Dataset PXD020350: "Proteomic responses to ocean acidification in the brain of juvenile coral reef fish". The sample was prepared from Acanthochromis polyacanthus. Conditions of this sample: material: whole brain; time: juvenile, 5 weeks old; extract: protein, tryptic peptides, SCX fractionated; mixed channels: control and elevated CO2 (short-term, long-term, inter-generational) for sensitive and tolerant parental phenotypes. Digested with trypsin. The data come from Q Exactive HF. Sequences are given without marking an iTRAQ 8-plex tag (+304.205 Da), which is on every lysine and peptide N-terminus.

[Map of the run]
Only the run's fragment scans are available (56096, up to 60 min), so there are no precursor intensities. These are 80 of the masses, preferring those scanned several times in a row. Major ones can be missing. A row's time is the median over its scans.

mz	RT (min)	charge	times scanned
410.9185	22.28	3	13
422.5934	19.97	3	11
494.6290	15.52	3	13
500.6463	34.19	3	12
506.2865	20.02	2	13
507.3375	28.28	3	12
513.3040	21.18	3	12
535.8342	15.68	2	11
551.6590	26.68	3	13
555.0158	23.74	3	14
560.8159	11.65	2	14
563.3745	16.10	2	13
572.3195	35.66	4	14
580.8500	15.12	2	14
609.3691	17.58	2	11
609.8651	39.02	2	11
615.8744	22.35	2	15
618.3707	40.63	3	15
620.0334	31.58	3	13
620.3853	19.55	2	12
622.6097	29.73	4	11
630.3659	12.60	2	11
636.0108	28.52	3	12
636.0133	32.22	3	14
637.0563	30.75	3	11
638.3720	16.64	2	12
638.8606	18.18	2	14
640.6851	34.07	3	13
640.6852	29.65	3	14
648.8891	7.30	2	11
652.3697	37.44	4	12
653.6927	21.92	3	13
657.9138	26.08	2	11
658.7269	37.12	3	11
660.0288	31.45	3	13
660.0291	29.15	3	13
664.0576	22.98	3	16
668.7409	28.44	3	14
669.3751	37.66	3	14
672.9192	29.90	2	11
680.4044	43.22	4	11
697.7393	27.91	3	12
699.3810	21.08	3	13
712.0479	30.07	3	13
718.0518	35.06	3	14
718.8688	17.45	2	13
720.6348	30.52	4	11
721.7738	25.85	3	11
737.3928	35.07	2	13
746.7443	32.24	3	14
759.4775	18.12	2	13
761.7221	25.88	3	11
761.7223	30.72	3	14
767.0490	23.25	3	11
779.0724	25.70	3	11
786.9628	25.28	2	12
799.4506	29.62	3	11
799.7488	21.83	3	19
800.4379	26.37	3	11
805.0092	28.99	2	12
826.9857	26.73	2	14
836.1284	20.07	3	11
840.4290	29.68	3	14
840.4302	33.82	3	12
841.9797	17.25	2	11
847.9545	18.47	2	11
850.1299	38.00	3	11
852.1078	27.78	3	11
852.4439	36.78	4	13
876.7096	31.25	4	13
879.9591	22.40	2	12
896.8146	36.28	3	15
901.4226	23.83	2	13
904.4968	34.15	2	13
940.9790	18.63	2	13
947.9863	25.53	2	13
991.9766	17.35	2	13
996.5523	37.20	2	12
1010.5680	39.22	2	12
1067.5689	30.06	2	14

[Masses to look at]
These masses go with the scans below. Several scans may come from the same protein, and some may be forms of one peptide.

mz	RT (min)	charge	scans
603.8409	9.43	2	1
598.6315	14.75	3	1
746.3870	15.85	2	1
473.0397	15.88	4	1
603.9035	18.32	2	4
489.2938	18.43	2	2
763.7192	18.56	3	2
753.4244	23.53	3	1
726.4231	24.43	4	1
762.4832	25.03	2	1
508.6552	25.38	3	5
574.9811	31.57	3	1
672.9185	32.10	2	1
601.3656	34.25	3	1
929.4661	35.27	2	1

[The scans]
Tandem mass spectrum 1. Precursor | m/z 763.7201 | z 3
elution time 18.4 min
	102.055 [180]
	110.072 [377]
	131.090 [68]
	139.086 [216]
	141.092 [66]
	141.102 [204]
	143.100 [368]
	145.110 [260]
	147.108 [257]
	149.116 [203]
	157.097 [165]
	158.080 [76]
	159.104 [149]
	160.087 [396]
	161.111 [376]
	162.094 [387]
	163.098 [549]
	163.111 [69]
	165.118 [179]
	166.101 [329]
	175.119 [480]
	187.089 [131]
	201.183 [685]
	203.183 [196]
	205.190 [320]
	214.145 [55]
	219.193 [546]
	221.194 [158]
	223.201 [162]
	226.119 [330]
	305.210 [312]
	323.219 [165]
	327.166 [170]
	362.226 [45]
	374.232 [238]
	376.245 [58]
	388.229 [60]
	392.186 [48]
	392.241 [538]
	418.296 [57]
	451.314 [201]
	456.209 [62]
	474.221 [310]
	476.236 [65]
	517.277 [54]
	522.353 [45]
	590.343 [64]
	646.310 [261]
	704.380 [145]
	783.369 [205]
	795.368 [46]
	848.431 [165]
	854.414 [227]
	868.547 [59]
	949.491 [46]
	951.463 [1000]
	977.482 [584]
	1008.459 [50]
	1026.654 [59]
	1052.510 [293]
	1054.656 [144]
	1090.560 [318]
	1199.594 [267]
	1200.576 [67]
Candidate sequences:
- SPTNSGELFTPAHEENVR (0.99)
Protein: MAPK regulated corepressor interacting protein 1 (A0A3Q1GP29)
What each peak is:
	102.055 [180] [immonium E]
	110.072 [377] [immonium H]
	131.090 [68] [?]
	139.086 [216] [?]
	141.092 [66] [?]
	141.102 [204] [?]
	143.100 [368] [?]
	145.110 [260] [?]
	147.108 [257] [?]
	149.116 [203] [?]
	157.097 [165] [?]
	158.080 [76] [?]
	159.104 [149] [?]
	160.087 [396] [?]
	161.111 [376] [?]
	162.094 [387] [?]
	163.098 [549] [?]
	163.111 [69] [?]
	165.118 [179] [?]
	166.101 [329] [?]
	175.119 [480] [y1]
	187.089 [131] [?]
	201.183 [685] [?]
	203.183 [196] [?]
	205.190 [320] [?]
	214.145 [55] [?]
	219.193 [546] [?]
	221.194 [158] [?]
	223.201 [162] [?]
	226.119 [330] [?]
	305.210 [312] [whole tag]
	323.219 [165] [?]
	327.166 [170] [?]
	362.226 [45] [?]
	374.232 [238] [?]
	376.245 [58] [?]
	388.229 [60] [y3]
	392.186 [48] [y6++]
	392.241 [538] [b1]
	418.296 [57] [?]
	451.314 [201] [?]
	456.209 [62] [?]
	474.221 [310] [?]
	476.236 [65] [y8++]
	517.277 [54] [y4]
	522.353 [45] [?]
	590.343 [64] [b3]
	646.310 [261] [y5]
	704.380 [145] [b4]
	783.369 [205] [y6]
	795.368 [46] [?]
	848.431 [165] [b6]
	854.414 [227] [y7]
	868.547 [59] [?]
	949.491 [46] [a7]
	951.463 [1000] [y8]
	977.482 [584] [b7]
	1008.459 [50] [?]
	1026.654 [59] [?]
	1052.510 [293] [y9]
	1054.656 [144] [?]
	1090.560 [318] [b8]
	1199.594 [267] [y10]
	1200.576 [67] [?]

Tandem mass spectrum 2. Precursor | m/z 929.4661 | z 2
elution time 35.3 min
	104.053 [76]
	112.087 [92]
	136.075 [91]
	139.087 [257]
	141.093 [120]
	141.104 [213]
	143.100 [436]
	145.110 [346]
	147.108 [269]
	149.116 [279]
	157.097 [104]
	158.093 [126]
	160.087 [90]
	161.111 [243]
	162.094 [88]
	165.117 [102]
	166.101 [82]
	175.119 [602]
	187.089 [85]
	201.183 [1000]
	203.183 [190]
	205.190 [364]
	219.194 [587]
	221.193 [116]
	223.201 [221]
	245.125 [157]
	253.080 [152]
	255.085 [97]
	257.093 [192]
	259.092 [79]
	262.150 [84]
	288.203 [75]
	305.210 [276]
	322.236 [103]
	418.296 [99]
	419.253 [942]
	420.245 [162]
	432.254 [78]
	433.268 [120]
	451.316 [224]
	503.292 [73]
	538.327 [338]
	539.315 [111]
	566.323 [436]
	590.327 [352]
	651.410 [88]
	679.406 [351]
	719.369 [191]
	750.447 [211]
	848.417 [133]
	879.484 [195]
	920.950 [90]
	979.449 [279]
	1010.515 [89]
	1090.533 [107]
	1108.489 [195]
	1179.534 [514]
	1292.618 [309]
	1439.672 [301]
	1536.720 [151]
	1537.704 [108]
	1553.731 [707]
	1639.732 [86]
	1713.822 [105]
Candidate sequences:
- NFLAEMEESAGLSR (0.99)
Protein: Adhesion G protein-coupled receptor B3 (A0A3Q1FCG9)
What each peak is:
	104.053 [76] [immonium M]
	112.087 [92] [immonium R-NH3]
	136.075 [91] [?]
	139.087 [257] [?]
	141.093 [120] [?]
	141.104 [213] [?]
	143.100 [436] [?]
	145.110 [346] [?]
	147.108 [269] [?]
	149.116 [279] [?]
	157.097 [104] [?]
	158.093 [126] [y1-NH3]
	160.087 [90] [?]
	161.111 [243] [?]
	162.094 [88] [?]
	165.117 [102] [?]
	166.101 [82] [?]
	175.119 [602] [y1]
	187.089 [85] [?]
	201.183 [1000] [?]
	203.183 [190] [?]
	205.190 [364] [?]
	219.194 [587] [?]
	221.193 [116] [?]
	223.201 [221] [?]
	245.125 [157] [y2-NH3]
	253.080 [152] [?]
	255.085 [97] [?]
	257.093 [192] [?]
	259.092 [79] [int EE]
	262.150 [84] [y2]
	288.203 [75] [?]
	305.210 [276] [whole tag]
	322.236 [103] [?]
	418.296 [99] [?]
	419.253 [942] [b1]
	420.245 [162] [?]
	432.254 [78] [y4]
	433.268 [120] [?]
	451.316 [224] [?]
	503.292 [73] [y5]
	538.327 [338] [a2]
	539.315 [111] [?]
	566.323 [436] [b2]
	590.327 [352] [y6]
	651.410 [88] [a3]
	679.406 [351] [b3]
	719.369 [191] [y7]
	750.447 [211] [b4]
	848.417 [133] [y8]
	879.484 [195] [b5]
	920.950 [90] [precursor-NH3++]
	979.449 [279] [y9]
	1010.515 [89] [b6]
	1090.533 [107] [?]
	1108.489 [195] [y10]
	1179.534 [514] [y11]
	1292.618 [309] [y12]
	1439.672 [301] [y13]
	1536.720 [151] [?]
	1537.704 [108] [?]
	1553.731 [707] [?]
	1639.732 [86] [?]
	1713.822 [105] [?]

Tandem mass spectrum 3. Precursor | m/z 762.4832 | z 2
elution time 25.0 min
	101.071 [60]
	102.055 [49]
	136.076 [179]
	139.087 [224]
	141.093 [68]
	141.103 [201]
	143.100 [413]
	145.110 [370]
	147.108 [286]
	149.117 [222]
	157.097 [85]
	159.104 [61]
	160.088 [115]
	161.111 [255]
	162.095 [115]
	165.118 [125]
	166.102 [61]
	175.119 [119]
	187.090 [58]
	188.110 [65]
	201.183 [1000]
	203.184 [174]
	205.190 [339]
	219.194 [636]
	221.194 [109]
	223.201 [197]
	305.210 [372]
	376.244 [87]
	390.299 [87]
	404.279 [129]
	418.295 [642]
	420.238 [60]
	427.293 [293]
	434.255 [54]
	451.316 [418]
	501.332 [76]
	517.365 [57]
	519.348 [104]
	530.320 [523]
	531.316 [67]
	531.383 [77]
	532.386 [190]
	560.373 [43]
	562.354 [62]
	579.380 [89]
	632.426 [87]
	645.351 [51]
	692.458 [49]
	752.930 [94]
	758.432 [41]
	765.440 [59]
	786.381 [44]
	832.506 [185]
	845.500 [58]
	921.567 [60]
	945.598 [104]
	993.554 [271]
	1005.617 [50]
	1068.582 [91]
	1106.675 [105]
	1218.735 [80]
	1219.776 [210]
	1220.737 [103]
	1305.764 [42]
Candidate sequences:
- LTLEAIQK (0.99)
Protein: Serine/threonine-protein kinase BRSK2-like (A0A3Q1GNM2)
What each peak is:
	101.071 [60] [immonium Q]
	102.055 [49] [immonium E]
	136.076 [179] [?]
	139.087 [224] [?]
	141.093 [68] [?]
	141.103 [201] [?]
	143.100 [413] [?]
	145.110 [370] [?]
	147.108 [286] [?]
	149.117 [222] [?]
	157.097 [85] [?]
	159.104 [61] [?]
	160.088 [115] [?]
	161.111 [255] [?]
	162.095 [115] [?]
	165.118 [125] [?]
	166.102 [61] [?]
	175.119 [119] [?]
	187.090 [58] [?]
	188.110 [65] [?]
	201.183 [1000] [?]
	203.184 [174] [?]
	205.190 [339] [?]
	219.194 [636] [?]
	221.194 [109] [?]
	223.201 [197] [?]
	305.210 [372] [whole tag]
	376.244 [87] [?]
	390.299 [87] [a1]
	404.279 [129] [?]
	418.295 [642] [b1]
	420.238 [60] [?]
	427.293 [293] [?]
	434.255 [54] [?]
	451.316 [418] [y1]
	501.332 [76] [b2-H2O]
	517.365 [57] [?]
	519.348 [104] [b2]
	530.320 [523] [?]
	531.316 [67] [?]
	531.383 [77] [?]
	532.386 [190] [?]
	560.373 [43] [?]
	562.354 [62] [y2-NH3]
	579.380 [89] [y2]
	632.426 [87] [b3]
	645.351 [51] [?]
	692.458 [49] [y3]
	752.930 [94] [?]
	758.432 [41] [?]
	765.440 [59] [?]
	786.381 [44] [?]
	832.506 [185] [b5]
	845.500 [58] [?]
	921.567 [60] [?]
	945.598 [104] [b6]
	993.554 [271] [?]
	1005.617 [50] [y6]
	1068.582 [91] [?]
	1106.675 [105] [y7]
	1218.735 [80] [?]
	1219.776 [210] [?]
	1220.737 [103] [?]
	1305.764 [42] [?]

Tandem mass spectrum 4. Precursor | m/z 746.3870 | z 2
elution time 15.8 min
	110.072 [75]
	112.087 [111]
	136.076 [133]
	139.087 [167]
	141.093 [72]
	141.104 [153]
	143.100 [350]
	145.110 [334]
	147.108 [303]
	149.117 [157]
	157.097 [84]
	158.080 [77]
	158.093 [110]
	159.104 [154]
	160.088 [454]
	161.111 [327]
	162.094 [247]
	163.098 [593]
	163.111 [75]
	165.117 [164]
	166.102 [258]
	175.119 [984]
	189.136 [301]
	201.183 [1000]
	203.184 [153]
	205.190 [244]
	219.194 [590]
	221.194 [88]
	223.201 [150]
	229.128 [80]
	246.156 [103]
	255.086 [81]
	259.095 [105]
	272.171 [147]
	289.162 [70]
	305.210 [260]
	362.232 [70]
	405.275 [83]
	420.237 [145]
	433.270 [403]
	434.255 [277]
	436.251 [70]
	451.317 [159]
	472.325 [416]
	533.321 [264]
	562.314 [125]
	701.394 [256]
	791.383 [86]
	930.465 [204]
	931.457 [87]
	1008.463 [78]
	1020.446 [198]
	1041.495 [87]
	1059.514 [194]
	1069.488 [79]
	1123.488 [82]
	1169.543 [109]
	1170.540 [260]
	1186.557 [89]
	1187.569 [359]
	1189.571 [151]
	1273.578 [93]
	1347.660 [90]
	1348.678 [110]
Candidate sequences:
- QEGGDNDLLAR (0.99)
Protein: Adenylosuccinate lyase (A0A3Q1EN73)
What each peak is:
	110.072 [75] [?]
	112.087 [111] [immonium R-NH3]
	136.076 [133] [?]
	139.087 [167] [?]
	141.093 [72] [?]
	141.104 [153] [?]
	143.100 [350] [?]
	145.110 [334] [?]
	147.108 [303] [?]
	149.117 [157] [?]
	157.097 [84] [?]
	158.080 [77] [?]
	158.093 [110] [y1-NH3]
	159.104 [154] [?]
	160.088 [454] [?]
	161.111 [327] [?]
	162.094 [247] [?]
	163.098 [593] [?]
	163.111 [75] [?]
	165.117 [164] [?]
	166.102 [258] [?]
	175.119 [984] [y1]
	189.136 [301] [?]
	201.183 [1000] [?]
	203.184 [153] [?]
	205.190 [244] [?]
	219.194 [590] [?]
	221.194 [88] [?]
	223.201 [150] [?]
	229.128 [80] [y2-NH3]
	246.156 [103] [y2]
	255.086 [81] [?]
	259.095 [105] [?]
	272.171 [147] [?]
	289.162 [70] [?]
	305.210 [260] [whole tag]
	362.232 [70] [?]
	405.275 [83] [a1]
	420.237 [145] [?]
	433.270 [403] [b1]
	434.255 [277] [?]
	436.251 [70] [?]
	451.317 [159] [?]
	472.325 [416] [y4]
	533.321 [264] [?]
	562.314 [125] [b2]
	701.394 [256] [y6]
	791.383 [86] [b5]
	930.465 [204] [y9]
	931.457 [87] [?]
	1008.463 [78] [?]
	1020.446 [198] [b7]
	1041.495 [87] [y10-H2O]
	1059.514 [194] [y10]
	1069.488 [79] [?]
	1123.488 [82] [?]
	1169.543 [109] [?]
	1170.540 [260] [?]
	1186.557 [89] [?]
	1187.569 [359] [?]
	1189.571 [151] [?]
	1273.578 [93] [?]
	1347.660 [90] [?]
	1348.678 [110] [?]

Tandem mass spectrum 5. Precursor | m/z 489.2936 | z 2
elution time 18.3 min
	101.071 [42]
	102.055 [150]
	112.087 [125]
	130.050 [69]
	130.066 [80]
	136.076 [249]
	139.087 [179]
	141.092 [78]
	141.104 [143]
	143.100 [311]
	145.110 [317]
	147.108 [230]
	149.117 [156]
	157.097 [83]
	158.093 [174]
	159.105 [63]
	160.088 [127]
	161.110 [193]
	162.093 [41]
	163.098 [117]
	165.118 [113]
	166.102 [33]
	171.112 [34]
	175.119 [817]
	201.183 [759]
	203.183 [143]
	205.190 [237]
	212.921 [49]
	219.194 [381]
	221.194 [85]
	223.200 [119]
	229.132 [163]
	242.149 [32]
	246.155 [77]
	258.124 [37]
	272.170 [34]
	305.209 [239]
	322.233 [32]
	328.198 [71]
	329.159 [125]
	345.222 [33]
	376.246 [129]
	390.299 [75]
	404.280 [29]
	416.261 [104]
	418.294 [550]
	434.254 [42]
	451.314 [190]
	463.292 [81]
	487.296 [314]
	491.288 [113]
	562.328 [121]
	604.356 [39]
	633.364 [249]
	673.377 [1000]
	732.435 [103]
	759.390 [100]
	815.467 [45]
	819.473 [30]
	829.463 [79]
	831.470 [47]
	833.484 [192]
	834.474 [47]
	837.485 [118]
Candidate sequences: unidentified

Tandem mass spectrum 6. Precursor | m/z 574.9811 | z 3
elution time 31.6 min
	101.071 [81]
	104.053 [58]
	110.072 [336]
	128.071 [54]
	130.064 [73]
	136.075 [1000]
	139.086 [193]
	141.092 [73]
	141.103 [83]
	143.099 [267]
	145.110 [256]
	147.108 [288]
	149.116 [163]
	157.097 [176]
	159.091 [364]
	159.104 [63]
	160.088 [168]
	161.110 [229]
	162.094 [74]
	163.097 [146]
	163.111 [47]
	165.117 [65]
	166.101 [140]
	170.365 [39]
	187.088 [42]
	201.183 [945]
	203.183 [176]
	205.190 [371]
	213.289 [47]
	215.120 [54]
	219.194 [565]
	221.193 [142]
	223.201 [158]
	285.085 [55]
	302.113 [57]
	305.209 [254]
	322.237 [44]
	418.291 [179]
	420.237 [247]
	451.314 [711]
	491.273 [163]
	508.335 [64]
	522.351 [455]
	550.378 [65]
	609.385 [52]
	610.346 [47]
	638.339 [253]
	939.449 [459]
Candidate sequences:
- DAFWDYVAK (0.99)
Protein: Apolipoprotein A-IV (A0A3Q1F9X6)
What each peak is:
	101.071 [81] [?]
	104.053 [58] [?]
	110.072 [336] [?]
	128.071 [54] [?]
	130.064 [73] [?]
	136.075 [1000] [immonium Y]
	139.086 [193] [?]
	141.092 [73] [?]
	141.103 [83] [?]
	143.099 [267] [?]
	145.110 [256] [?]
	147.108 [288] [?]
	149.116 [163] [?]
	157.097 [176] [?]
	159.091 [364] [immonium W]
	159.104 [63] [?]
	160.088 [168] [?]
	161.110 [229] [?]
	162.094 [74] [?]
	163.097 [146] [?]
	163.111 [47] [?]
	165.117 [65] [?]
	166.101 [140] [?]
	170.365 [39] [?]
	187.088 [42] [?]
	201.183 [945] [?]
	203.183 [176] [?]
	205.190 [371] [?]
	213.289 [47] [?]
	215.120 [54] [?]
	219.194 [565] [?]
	221.193 [142] [?]
	223.201 [158] [?]
	285.085 [55] [?]
	302.113 [57] [?]
	305.209 [254] [whole tag]
	322.237 [44] [?]
	418.291 [179] [?]
	420.237 [247] [b1]
	451.314 [711] [y1]
	491.273 [163] [b2]
	508.335 [64] [?]
	522.351 [455] [y2]
	550.378 [65] [?]
	609.385 [52] [?]
	610.346 [47] [a3]
	638.339 [253] [b3]
	939.449 [459] [b5]

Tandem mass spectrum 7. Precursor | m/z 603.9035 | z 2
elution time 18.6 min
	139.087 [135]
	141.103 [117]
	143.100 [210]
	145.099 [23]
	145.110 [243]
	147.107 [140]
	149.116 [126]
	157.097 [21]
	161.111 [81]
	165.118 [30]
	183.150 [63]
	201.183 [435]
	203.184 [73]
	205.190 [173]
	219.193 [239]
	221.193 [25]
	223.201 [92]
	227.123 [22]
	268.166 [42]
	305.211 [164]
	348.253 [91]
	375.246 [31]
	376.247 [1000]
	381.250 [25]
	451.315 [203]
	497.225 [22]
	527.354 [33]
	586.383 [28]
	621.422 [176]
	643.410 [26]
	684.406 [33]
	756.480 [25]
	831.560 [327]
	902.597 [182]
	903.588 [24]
Candidate sequences: unassigned

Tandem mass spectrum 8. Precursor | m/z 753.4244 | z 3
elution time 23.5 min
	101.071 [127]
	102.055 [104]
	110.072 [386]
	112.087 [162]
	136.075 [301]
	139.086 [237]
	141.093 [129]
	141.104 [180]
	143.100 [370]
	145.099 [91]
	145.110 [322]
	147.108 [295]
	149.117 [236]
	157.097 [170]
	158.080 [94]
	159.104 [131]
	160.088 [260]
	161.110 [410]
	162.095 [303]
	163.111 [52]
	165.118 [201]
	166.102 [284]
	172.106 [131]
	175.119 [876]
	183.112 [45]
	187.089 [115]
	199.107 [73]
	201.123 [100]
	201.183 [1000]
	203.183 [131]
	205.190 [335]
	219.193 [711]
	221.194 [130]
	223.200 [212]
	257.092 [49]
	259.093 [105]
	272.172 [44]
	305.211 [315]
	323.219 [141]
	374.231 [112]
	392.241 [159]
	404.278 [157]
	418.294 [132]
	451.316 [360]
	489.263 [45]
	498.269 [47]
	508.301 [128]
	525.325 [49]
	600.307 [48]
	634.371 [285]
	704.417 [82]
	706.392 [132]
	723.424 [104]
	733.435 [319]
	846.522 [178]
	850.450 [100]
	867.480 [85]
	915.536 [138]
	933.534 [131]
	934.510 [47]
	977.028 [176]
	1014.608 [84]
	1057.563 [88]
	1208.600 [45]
Candidate sequences:
- SLEVLSVTEQGSPTPPRR isolated at M+1 (0.99)
Protein: Serine/threonine-protein kinase BRSK2-like (A0A3Q1GNM2)
What each peak is:
	101.071 [127] [immonium Q]
	102.055 [104] [immonium E]
	110.072 [386] [?]
	112.087 [162] [immonium R-NH3]
	136.075 [301] [?]
	139.086 [237] [?]
	141.093 [129] [?]
	141.104 [180] [?]
	143.100 [370] [?]
	145.099 [91] [?]
	145.110 [322] [?]
	147.108 [295] [?]
	149.117 [236] [?]
	157.097 [170] [?]
	158.080 [94] [?]
	159.104 [131] [?]
	160.088 [260] [?]
	161.110 [410] [?]
	162.095 [303] [?]
	163.111 [52] [?]
	165.118 [201] [?]
	166.102 [284] [?]
	172.106 [131] [?]
	175.119 [876] [y1]
	183.112 [45] [?]
	187.089 [115] [?]
	199.107 [73] [?]
	201.123 [100] [?]
	201.183 [1000] [?]
	203.183 [131] [?]
	205.190 [335] [?]
	219.193 [711] [?]
	221.194 [130] [?]
	223.200 [212] [?]
	257.092 [49] [?]
	259.093 [105] [?]
	272.172 [44] [?]
	305.211 [315] [whole tag]
	323.219 [141] [?]
	374.231 [112] [?]
	392.241 [159] [b1]
	404.278 [157] [?]
	418.294 [132] [?]
	451.316 [360] [?]
	489.263 [45] [y9-H2O++]
	498.269 [47] [y9++]
	508.301 [128] [y4-NH3]
	525.325 [49] [y4]
	600.307 [48] [?]
	634.371 [285] [b3]
	704.417 [82] [?]
	706.392 [132] [y6-NH3]
	723.424 [104] [y6]
	733.435 [319] [b4]
	846.522 [178] [b5]
	850.450 [100] [y8-NH3]
	867.480 [85] [y8]
	915.536 [138] [b6-H2O]
	933.534 [131] [?]
	934.510 [47] [?]
	977.028 [176] [?]
	1014.608 [84] [b7-H2O]
	1057.563 [88] [?]
	1208.600 [45] [y11-NH3]

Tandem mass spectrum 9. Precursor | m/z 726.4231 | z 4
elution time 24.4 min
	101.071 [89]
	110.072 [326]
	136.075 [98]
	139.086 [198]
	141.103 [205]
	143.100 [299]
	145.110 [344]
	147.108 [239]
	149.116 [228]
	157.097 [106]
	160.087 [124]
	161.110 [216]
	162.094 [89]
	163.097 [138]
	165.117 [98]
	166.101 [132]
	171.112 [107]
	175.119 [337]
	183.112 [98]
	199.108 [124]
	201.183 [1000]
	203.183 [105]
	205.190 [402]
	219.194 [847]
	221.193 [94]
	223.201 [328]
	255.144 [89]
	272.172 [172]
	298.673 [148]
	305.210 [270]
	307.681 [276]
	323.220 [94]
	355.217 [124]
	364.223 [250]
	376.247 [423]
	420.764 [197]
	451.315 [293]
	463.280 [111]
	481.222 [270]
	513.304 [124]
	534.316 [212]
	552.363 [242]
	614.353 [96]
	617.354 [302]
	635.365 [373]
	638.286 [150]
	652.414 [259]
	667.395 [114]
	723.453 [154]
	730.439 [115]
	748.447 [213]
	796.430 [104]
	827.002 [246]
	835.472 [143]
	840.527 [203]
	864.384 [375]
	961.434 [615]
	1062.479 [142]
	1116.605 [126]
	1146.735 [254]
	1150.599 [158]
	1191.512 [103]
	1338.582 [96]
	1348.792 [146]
Candidate sequences:
- ASATLSGSGNVPTLLKEDTK isolated at M+1 (0.99)
Protein: Adhesion G protein-coupled receptor B3 (A0A3Q1FCG9)
What each peak is:
	101.071 [89] [?]
	110.072 [326] [?]
	136.075 [98] [?]
	139.086 [198] [?]
	141.103 [205] [?]
	143.100 [299] [?]
	145.110 [344] [?]
	147.108 [239] [?]
	149.116 [228] [?]
	157.097 [106] [?]
	160.087 [124] [?]
	161.110 [216] [?]
	162.094 [89] [?]
	163.097 [138] [?]
	165.117 [98] [?]
	166.101 [132] [?]
	171.112 [107] [?]
	175.119 [337] [?]
	183.112 [98] [?]
	199.108 [124] [?]
	201.183 [1000] [?]
	203.183 [105] [?]
	205.190 [402] [?]
	219.194 [847] [?]
	221.193 [94] [?]
	223.201 [328] [?]
	255.144 [89] [?]
	272.172 [172] [?]
	298.673 [148] [?]
	305.210 [270] [whole tag]
	307.681 [276] [?]
	323.220 [94] [?]
	355.217 [124] [?]
	364.223 [250] [?]
	376.247 [423] [b1]
	420.764 [197] [?]
	451.315 [293] [y1]
	463.280 [111] [b2]
	481.222 [270] [?]
	513.304 [124] [?]
	534.316 [212] [b3]
	552.363 [242] [y2]
	614.353 [96] [?]
	617.354 [302] [b4-H2O]
	635.365 [373] [b4]
	638.286 [150] [?]
	652.414 [259] [?]
	667.395 [114] [y3]
	723.453 [154] [?]
	730.439 [115] [b5-H2O]
	748.447 [213] [b5]
	796.430 [104] [y4]
	827.002 [246] [y9++]
	835.472 [143] [b6]
	840.527 [203] [?]
	864.384 [375] [?]
	961.434 [615] [?]
	1062.479 [142] [?]
	1116.605 [126] [?]
	1146.735 [254] [?]
	1150.599 [158] [b10]
	1191.512 [103] [?]
	1338.582 [96] [?]
	1348.792 [146] [?]

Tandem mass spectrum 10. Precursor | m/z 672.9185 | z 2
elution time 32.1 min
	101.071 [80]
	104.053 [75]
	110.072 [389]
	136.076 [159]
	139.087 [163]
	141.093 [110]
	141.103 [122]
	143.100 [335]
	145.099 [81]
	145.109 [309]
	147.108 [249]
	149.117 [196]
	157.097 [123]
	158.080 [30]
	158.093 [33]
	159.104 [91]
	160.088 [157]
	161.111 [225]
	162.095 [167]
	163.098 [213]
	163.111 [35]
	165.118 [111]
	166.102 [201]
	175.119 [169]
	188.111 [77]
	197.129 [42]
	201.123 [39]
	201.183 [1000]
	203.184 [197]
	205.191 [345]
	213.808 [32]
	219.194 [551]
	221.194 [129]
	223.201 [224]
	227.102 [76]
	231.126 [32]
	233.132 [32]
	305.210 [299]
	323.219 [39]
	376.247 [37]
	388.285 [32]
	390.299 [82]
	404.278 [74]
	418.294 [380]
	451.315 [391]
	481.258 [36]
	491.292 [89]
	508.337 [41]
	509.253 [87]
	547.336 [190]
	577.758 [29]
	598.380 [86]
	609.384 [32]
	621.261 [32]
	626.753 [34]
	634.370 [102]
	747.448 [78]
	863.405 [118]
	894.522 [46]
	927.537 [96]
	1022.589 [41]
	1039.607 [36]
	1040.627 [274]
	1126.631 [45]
Candidate sequences: none found

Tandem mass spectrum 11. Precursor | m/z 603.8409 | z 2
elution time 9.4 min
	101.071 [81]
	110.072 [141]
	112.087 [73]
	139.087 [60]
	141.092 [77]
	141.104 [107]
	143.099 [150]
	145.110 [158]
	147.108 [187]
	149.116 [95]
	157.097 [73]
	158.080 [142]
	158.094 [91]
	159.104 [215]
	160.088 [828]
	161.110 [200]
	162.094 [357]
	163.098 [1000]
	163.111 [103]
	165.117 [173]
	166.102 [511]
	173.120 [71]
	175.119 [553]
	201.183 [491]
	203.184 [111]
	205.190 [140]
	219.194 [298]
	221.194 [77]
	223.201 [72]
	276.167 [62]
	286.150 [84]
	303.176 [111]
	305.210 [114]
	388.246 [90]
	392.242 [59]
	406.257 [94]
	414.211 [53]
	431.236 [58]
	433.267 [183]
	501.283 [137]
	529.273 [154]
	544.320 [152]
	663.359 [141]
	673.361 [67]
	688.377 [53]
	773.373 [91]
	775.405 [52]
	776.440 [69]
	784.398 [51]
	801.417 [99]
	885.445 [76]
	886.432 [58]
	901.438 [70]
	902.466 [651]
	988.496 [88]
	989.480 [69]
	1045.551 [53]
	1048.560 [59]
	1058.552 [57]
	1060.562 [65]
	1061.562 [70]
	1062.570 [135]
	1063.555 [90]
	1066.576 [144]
Candidate sequences:
- TQEIQQR (0.99)
Protein: Apolipoprotein A-IV (A0A3Q1F9X6)
What each peak is:
	101.071 [81] [immonium Q]
	110.072 [141] [?]
	112.087 [73] [immonium R-NH3]
	139.087 [60] [?]
	141.092 [77] [?]
	141.104 [107] [?]
	143.099 [150] [?]
	145.110 [158] [?]
	147.108 [187] [?]
	149.116 [95] [?]
	157.097 [73] [?]
	158.080 [142] [?]
	158.094 [91] [y1-NH3]
	159.104 [215] [?]
	160.088 [828] [?]
	161.110 [200] [?]
	162.094 [357] [?]
	163.098 [1000] [?]
	163.111 [103] [?]
	165.117 [173] [?]
	166.102 [511] [?]
	173.120 [71] [?]
	175.119 [553] [y1]
	201.183 [491] [?]
	203.184 [111] [?]
	205.190 [140] [?]
	219.194 [298] [?]
	221.194 [77] [?]
	223.201 [72] [?]
	276.167 [62] [?]
	286.150 [84] [y2-NH3]
	303.176 [111] [y2]
	305.210 [114] [whole tag]
	388.246 [90] [?]
	392.242 [59] [?]
	406.257 [94] [b1]
	414.211 [53] [y3-NH3]
	431.236 [58] [y3]
	433.267 [183] [?]
	501.283 [137] [?]
	529.273 [154] [?]
	544.320 [152] [y4]
	663.359 [141] [b3]
	673.361 [67] [y5]
	688.377 [53] [?]
	773.373 [91] [?]
	775.405 [52] [?]
	776.440 [69] [b4]
	784.398 [51] [y6-NH3]
	801.417 [99] [y6]
	885.445 [76] [?]
	886.432 [58] [?]
	901.438 [70] [?]
	902.466 [651] [?]
	988.496 [88] [?]
	989.480 [69] [?]
	1045.551 [53] [?]
	1048.560 [59] [?]
	1058.552 [57] [?]
	1060.562 [65] [?]
	1061.562 [70] [?]
	1062.570 [135] [?]
	1063.555 [90] [?]
	1066.576 [144] [?]

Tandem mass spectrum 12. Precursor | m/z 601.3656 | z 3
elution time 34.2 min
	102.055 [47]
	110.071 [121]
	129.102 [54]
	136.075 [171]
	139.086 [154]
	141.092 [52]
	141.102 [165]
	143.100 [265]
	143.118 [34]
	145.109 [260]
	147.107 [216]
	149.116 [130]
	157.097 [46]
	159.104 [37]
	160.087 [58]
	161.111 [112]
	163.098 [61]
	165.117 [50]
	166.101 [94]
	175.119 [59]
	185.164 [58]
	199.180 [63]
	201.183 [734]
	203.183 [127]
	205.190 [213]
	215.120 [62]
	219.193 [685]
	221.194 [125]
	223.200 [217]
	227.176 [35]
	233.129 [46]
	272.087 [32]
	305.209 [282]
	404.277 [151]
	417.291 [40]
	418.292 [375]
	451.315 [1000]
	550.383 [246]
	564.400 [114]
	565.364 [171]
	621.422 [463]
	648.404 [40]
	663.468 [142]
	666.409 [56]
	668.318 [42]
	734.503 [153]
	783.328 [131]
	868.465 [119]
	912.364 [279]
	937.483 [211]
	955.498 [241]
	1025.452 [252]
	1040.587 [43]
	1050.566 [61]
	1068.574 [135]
Candidate sequences:
- LFTSDSIIGLK (0.99)
Protein: Coatomer subunit delta (A0A3Q1EFZ6)
What each peak is:
	102.055 [47] [?]
	110.071 [121] [?]
	129.102 [54] [?]
	136.075 [171] [?]
	139.086 [154] [?]
	141.092 [52] [?]
	141.102 [165] [?]
	143.100 [265] [?]
	143.118 [34] [?]
	145.109 [260] [?]
	147.107 [216] [?]
	149.116 [130] [?]
	157.097 [46] [?]
	159.104 [37] [?]
	160.087 [58] [?]
	161.111 [112] [?]
	163.098 [61] [?]
	165.117 [50] [?]
	166.101 [94] [?]
	175.119 [59] [?]
	185.164 [58] [?]
	199.180 [63] [?]
	201.183 [734] [?]
	203.183 [127] [?]
	205.190 [213] [?]
	215.120 [62] [?]
	219.193 [685] [?]
	221.194 [125] [?]
	223.200 [217] [?]
	227.176 [35] [?]
	233.129 [46] [?]
	272.087 [32] [?]
	305.209 [282] [whole tag]
	404.277 [151] [?]
	417.291 [40] [?]
	418.292 [375] [b1]
	451.315 [1000] [y1]
	550.383 [246] [?]
	564.400 [114] [y2]
	565.364 [171] [b2]
	621.422 [463] [y3]
	648.404 [40] [b3-H2O]
	663.468 [142] [?]
	666.409 [56] [b3]
	668.318 [42] [?]
	734.503 [153] [y4]
	783.328 [131] [?]
	868.465 [119] [b5]
	912.364 [279] [?]
	937.483 [211] [b6-H2O]
	955.498 [241] [b6]
	1025.452 [252] [?]
	1040.587 [43] [a7]
	1050.566 [61] [b7-H2O]
	1068.574 [135] [b7]

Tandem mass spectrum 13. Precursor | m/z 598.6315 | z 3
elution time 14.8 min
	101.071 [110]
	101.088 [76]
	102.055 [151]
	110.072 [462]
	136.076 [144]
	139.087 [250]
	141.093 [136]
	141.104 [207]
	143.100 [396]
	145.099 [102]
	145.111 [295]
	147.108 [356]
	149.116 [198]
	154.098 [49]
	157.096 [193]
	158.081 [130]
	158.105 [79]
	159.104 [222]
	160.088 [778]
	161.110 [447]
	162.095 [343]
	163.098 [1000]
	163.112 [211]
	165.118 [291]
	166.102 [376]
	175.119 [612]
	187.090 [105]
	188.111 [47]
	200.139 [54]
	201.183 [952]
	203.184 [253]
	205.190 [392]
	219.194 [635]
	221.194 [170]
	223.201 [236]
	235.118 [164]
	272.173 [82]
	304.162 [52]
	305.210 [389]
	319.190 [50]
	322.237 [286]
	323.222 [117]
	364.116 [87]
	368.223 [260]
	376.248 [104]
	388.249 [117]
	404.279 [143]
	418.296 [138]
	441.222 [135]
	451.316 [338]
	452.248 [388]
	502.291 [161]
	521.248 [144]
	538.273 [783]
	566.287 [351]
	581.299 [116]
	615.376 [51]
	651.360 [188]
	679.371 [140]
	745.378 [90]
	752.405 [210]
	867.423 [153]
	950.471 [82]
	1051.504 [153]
Candidate sequences:
- M(+15.99)NITM(+15.99)DTLPHER (0.99)
Protein: Adhesion G protein-coupled receptor B3 (A0A3Q1FCG9)
What each peak is:
	101.071 [110] [?]
	101.088 [76] [?]
	102.055 [151] [immonium E]
	110.072 [462] [immonium H]
	136.076 [144] [?]
	139.087 [250] [?]
	141.093 [136] [?]
	141.104 [207] [?]
	143.100 [396] [?]
	145.099 [102] [?]
	145.111 [295] [?]
	147.108 [356] [?]
	149.116 [198] [?]
	154.098 [49] [?]
	157.096 [193] [?]
	158.081 [130] [?]
	158.105 [79] [?]
	159.104 [222] [?]
	160.088 [778] [?]
	161.110 [447] [?]
	162.095 [343] [?]
	163.098 [1000] [?]
	163.112 [211] [?]
	165.118 [291] [?]
	166.102 [376] [?]
	175.119 [612] [y1]
	187.090 [105] [?]
	188.111 [47] [?]
	200.139 [54] [?]
	201.183 [952] [?]
	203.184 [253] [?]
	205.190 [392] [?]
	219.194 [635] [?]
	221.194 [170] [?]
	223.201 [236] [?]
	235.118 [164] [?]
	272.173 [82] [?]
	304.162 [52] [y2]
	305.210 [389] [whole tag]
	319.190 [50] [?]
	322.237 [286] [?]
	323.222 [117] [?]
	364.116 [87] [int TM(+15.99)D]
	368.223 [260] [?]
	376.248 [104] [?]
	388.249 [117] [?]
	404.279 [143] [?]
	418.296 [138] [?]
	441.222 [135] [y3]
	451.316 [338] [?]
	452.248 [388] [b1]
	502.291 [161] [b2-CH4SO]
	521.248 [144] [y4-NH3]
	538.273 [783] [y4]
	566.287 [351] [b2]
	581.299 [116] [?]
	615.376 [51] [b3-CH4SO]
	651.360 [188] [y5]
	679.371 [140] [b3]
	745.378 [90] [?]
	752.405 [210] [y6]
	867.423 [153] [y7]
	950.471 [82] [y8-CH4SO]
	1051.504 [153] [?]

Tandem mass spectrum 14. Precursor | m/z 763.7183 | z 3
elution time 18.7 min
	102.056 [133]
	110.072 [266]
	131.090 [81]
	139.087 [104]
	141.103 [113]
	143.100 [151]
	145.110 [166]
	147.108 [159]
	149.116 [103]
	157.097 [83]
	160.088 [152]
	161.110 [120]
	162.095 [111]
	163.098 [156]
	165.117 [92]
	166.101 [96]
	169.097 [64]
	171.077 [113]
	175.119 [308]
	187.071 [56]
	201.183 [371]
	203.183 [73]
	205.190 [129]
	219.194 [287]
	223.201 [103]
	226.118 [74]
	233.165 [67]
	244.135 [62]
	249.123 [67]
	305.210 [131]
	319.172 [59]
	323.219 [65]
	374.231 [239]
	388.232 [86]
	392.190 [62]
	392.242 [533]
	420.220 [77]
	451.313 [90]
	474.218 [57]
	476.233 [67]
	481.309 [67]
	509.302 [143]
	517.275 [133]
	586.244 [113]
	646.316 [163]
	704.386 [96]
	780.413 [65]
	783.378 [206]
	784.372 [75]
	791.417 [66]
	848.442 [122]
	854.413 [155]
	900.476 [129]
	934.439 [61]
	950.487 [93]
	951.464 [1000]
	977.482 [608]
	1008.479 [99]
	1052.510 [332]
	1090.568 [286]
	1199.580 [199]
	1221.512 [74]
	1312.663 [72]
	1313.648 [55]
Same precursor as scan 1 and at about the same time. Shared peaks include scan 1's y5, y6, y6++, y7, y8, y8++, y9 and y10.
Candidate sequences:
- SPTNSGELFTPAHEENVR (0.99)
Protein: MAPK regulated corepressor interacting protein 1 (A0A3Q1GP29)
What each peak is:
	102.056 [133] [immonium E]
	110.072 [266] [immonium H]
	131.090 [81] [?]
	139.087 [104] [?]
	141.103 [113] [int PA-CO]
	143.100 [151] [?]
	145.110 [166] [?]
	147.108 [159] [?]
	149.116 [103] [?]
	157.097 [83] [?]
	160.088 [152] [?]
	161.110 [120] [?]
	162.095 [111] [?]
	163.098 [156] [?]
	165.117 [92] [?]
	166.101 [96] [?]
	169.097 [64] [int PA]
	171.077 [113] [?]
	175.119 [308] [y1]
	187.071 [56] [int GE]
	201.183 [371] [?]
	203.183 [73] [?]
	205.190 [129] [?]
	219.194 [287] [?]
	223.201 [103] [?]
	226.118 [74] [?]
	233.165 [67] [?]
	244.135 [62] [?]
	249.123 [67] [int FT]
	305.210 [131] [whole tag]
	319.172 [59] [?]
	323.219 [65] [?]
	374.231 [239] [?]
	388.232 [86] [y3]
	392.190 [62] [y6++]
	392.242 [533] [b1]
	420.220 [77] [?]
	451.313 [90] [?]
	474.218 [57] [?]
	476.233 [67] [y8++]
	481.309 [67] [?]
	509.302 [143] [?]
	517.275 [133] [y4]
	586.244 [113] [int PTNSGE]
	646.316 [163] [y5]
	704.386 [96] [b4]
	780.413 [65] [?]
	783.378 [206] [y6]
	784.372 [75] [y14-H2O++]
	791.417 [66] [b5]
	848.442 [122] [b6]
	854.413 [155] [y7]
	900.476 [129] [?]
	934.439 [61] [y8-NH3]
	950.487 [93] [?]
	951.464 [1000] [y8]
	977.482 [608] [b7]
	1008.479 [99] [b16++]
	1052.510 [332] [y9]
	1090.568 [286] [b8]
	1199.580 [199] [y10]
	1221.512 [74] [?]
	1312.663 [72] [y11]
	1313.648 [55] [?]

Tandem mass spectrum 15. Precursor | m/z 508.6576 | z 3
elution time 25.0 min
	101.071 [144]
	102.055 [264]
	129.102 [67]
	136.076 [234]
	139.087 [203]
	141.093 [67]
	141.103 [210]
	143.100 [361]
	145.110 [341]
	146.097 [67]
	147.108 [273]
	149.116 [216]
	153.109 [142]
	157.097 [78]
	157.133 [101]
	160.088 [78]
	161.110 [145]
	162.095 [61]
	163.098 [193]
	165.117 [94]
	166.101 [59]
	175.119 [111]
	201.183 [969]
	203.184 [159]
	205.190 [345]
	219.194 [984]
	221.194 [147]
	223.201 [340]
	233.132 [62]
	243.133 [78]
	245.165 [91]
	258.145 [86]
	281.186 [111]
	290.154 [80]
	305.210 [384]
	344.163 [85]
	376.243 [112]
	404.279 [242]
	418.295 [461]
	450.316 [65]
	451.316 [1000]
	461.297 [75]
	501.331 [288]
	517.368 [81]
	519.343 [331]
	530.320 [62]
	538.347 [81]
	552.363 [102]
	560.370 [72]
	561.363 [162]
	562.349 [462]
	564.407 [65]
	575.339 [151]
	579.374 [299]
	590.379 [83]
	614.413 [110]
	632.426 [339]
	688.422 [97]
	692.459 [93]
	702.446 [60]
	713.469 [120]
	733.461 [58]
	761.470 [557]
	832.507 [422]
The same neutral mass as scan 3, in a different charge state and at about the same time. Recurring here: that scan's b1, b2, b3, b5, y1, y2 and y3.
Candidate sequences:
- LTLEAIQK (0.99)
Protein: Serine/threonine-protein kinase BRSK2-like (A0A3Q1GNM2)
What each peak is:
	101.071 [144] [immonium Q]
	102.055 [264] [immonium E]
	129.102 [67] [?]
	136.076 [234] [?]
	139.087 [203] [?]
	141.093 [67] [?]
	141.103 [210] [?]
	143.100 [361] [?]
	145.110 [341] [?]
	146.097 [67] [?]
	147.108 [273] [?]
	149.116 [216] [?]
	153.109 [142] [?]
	157.097 [78] [?]
	157.133 [101] [?]
	160.088 [78] [?]
	161.110 [145] [?]
	162.095 [61] [?]
	163.098 [193] [?]
	165.117 [94] [?]
	166.101 [59] [?]
	175.119 [111] [?]
	201.183 [969] [?]
	203.184 [159] [?]
	205.190 [345] [?]
	219.194 [984] [?]
	221.194 [147] [?]
	223.201 [340] [?]
	233.132 [62] [?]
	243.133 [78] [?]
	245.165 [91] [?]
	258.145 [86] [?]
	281.186 [111] [?]
	290.154 [80] [?]
	305.210 [384] [whole tag]
	344.163 [85] [?]
	376.243 [112] [?]
	404.279 [242] [?]
	418.295 [461] [b1]
	450.316 [65] [?]
	451.316 [1000] [y1]
	461.297 [75] [?]
	501.331 [288] [b2-H2O]
	517.368 [81] [?]
	519.343 [331] [b2]
	530.320 [62] [?]
	538.347 [81] [?]
	552.363 [102] [?]
	560.370 [72] [?]
	561.363 [162] [y2-H2O]
	562.349 [462] [y2-NH3]
	564.407 [65] [?]
	575.339 [151] [?]
	579.374 [299] [y2]
	590.379 [83] [?]
	614.413 [110] [b3-H2O]
	632.426 [339] [b3]
	688.422 [97] [?]
	692.459 [93] [y3]
	702.446 [60] [?]
	713.469 [120] [?]
	733.461 [58] [?]
	761.470 [557] [b4]
	832.507 [422] [b5]

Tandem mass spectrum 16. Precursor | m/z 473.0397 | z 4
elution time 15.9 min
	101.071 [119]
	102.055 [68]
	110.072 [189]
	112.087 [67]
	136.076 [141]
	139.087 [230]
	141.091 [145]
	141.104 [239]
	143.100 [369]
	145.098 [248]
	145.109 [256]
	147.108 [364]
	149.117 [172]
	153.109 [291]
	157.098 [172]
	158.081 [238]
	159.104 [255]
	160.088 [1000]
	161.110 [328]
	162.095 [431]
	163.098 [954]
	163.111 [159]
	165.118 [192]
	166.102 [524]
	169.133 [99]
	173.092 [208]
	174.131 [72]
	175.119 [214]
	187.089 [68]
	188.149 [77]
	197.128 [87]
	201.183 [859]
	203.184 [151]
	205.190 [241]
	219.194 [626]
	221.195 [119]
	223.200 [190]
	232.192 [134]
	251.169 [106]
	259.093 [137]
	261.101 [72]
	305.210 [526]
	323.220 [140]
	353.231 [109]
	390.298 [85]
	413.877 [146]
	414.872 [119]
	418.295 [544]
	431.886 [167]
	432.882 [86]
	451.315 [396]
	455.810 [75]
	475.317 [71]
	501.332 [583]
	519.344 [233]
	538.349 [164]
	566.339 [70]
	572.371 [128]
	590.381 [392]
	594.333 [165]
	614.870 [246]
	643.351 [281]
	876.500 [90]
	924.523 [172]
Candidate sequences:
- ITAAPVRPSGPSK (0.99)
Protein: Coatomer subunit delta (A0A3Q1EFZ6)
What each peak is:
	101.071 [119] [?]
	102.055 [68] [?]
	110.072 [189] [?]
	112.087 [67] [immonium R-NH3]
	136.076 [141] [?]
	139.087 [230] [?]
	141.091 [145] [?]
	141.104 [239] [?]
	143.100 [369] [?]
	145.098 [248] [?]
	145.109 [256] [?]
	147.108 [364] [?]
	149.117 [172] [?]
	153.109 [291] [?]
	157.098 [172] [?]
	158.081 [238] [?]
	159.104 [255] [?]
	160.088 [1000] [?]
	161.110 [328] [?]
	162.095 [431] [?]
	163.098 [954] [?]
	163.111 [159] [?]
	165.118 [192] [?]
	166.102 [524] [?]
	169.133 [99] [?]
	173.092 [208] [?]
	174.131 [72] [?]
	175.119 [214] [?]
	187.089 [68] [?]
	188.149 [77] [?]
	197.128 [87] [?]
	201.183 [859] [?]
	203.184 [151] [?]
	205.190 [241] [?]
	219.194 [626] [?]
	221.195 [119] [?]
	223.200 [190] [?]
	232.192 [134] [?]
	251.169 [106] [?]
	259.093 [137] [?]
	261.101 [72] [?]
	305.210 [526] [whole tag]
	323.220 [140] [?]
	353.231 [109] [?]
	390.298 [85] [a1]
	413.877 [146] [?]
	414.872 [119] [?]
	418.295 [544] [b1]
	431.886 [167] [?]
	432.882 [86] [?]
	451.315 [396] [y1]
	455.810 [75] [?]
	475.317 [71] [?]
	501.332 [583] [b2-H2O]
	519.344 [233] [b2]
	538.349 [164] [y2]
	566.339 [70] [y8++]
	572.371 [128] [b3-H2O]
	590.381 [392] [b3]
	594.333 [165] [?]
	614.870 [246] [y9++]
	643.351 [281] [?]
	876.500 [90] [y6]
	924.523 [172] [?]

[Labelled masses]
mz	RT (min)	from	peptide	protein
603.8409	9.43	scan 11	TQEIQQR	Apolipoprotein A-IV (A0A3Q1F9X6)
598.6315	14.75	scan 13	M(+15.99)NITM(+15.99)DTLPHER	Adhesion G protein-coupled receptor B3 (A0A3Q1FCG9)
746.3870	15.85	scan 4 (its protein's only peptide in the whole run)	QEGGDNDLLAR	Adenylosuccinate lyase (A0A3Q1EN73) (rests on one peptide)
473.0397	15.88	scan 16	ITAAPVRPSGPSK	Coatomer subunit delta (A0A3Q1EFZ6)
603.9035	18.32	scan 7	unknown	-
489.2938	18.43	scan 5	unknown	-
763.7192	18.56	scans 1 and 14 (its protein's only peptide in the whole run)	SPTNSGELFTPAHEENVR	MAPK regulated corepressor interacting protein 1 (A0A3Q1GP29) (rests on one peptide)
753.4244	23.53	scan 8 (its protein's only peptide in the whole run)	SLEVLSVTEQGSPTPPRR isolated at M+1	Serine/threonine-protein kinase BRSK2-like (A0A3Q1GNM2) (rests on one peptide)
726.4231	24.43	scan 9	ASATLSGSGNVPTLLKEDTK isolated at M+1	Adhesion G protein-coupled receptor B3 (A0A3Q1FCG9)
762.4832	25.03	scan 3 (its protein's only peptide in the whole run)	LTLEAIQK	Serine/threonine-protein kinase BRSK2-like (A0A3Q1GNM2) (rests on one peptide)
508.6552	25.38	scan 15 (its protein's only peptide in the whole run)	LTLEAIQK	Serine/threonine-protein kinase BRSK2-like (A0A3Q1GNM2) (rests on one peptide)
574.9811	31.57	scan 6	DAFWDYVAK	Apolipoprotein A-IV (A0A3Q1F9X6)
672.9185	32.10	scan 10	unknown	-
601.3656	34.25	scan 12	LFTSDSIIGLK	Coatomer subunit delta (A0A3Q1EFZ6)
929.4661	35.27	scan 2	NFLAEMEESAGLSR	Adhesion G protein-coupled receptor B3 (A0A3Q1FCG9)

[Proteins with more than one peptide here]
- Scans 2, 9 and 13: 3 peptides of Adhesion G protein-coupled receptor B3 (A0A3Q1FCG9). These scans cover residues 1323-1354 and 1402-1415 of its 1537 residues.
- Scans 3, 8 and 15: 2 peptides of Serine/threonine-protein kinase BRSK2-like (A0A3Q1GNM2). These scans cover residues 257-264 and 381-398 of its 748 residues.
- Scans 6 and 11: 2 peptides of Apolipoprotein A-IV (A0A3Q1F9X6). These scans cover residues 32-40 and 213-219 of its 254 residues.
- Scans 12 and 16: 2 peptides of Coatomer subunit delta (A0A3Q1EFZ6). These scans cover residues 212-224 and 336-346 of its 510 residues.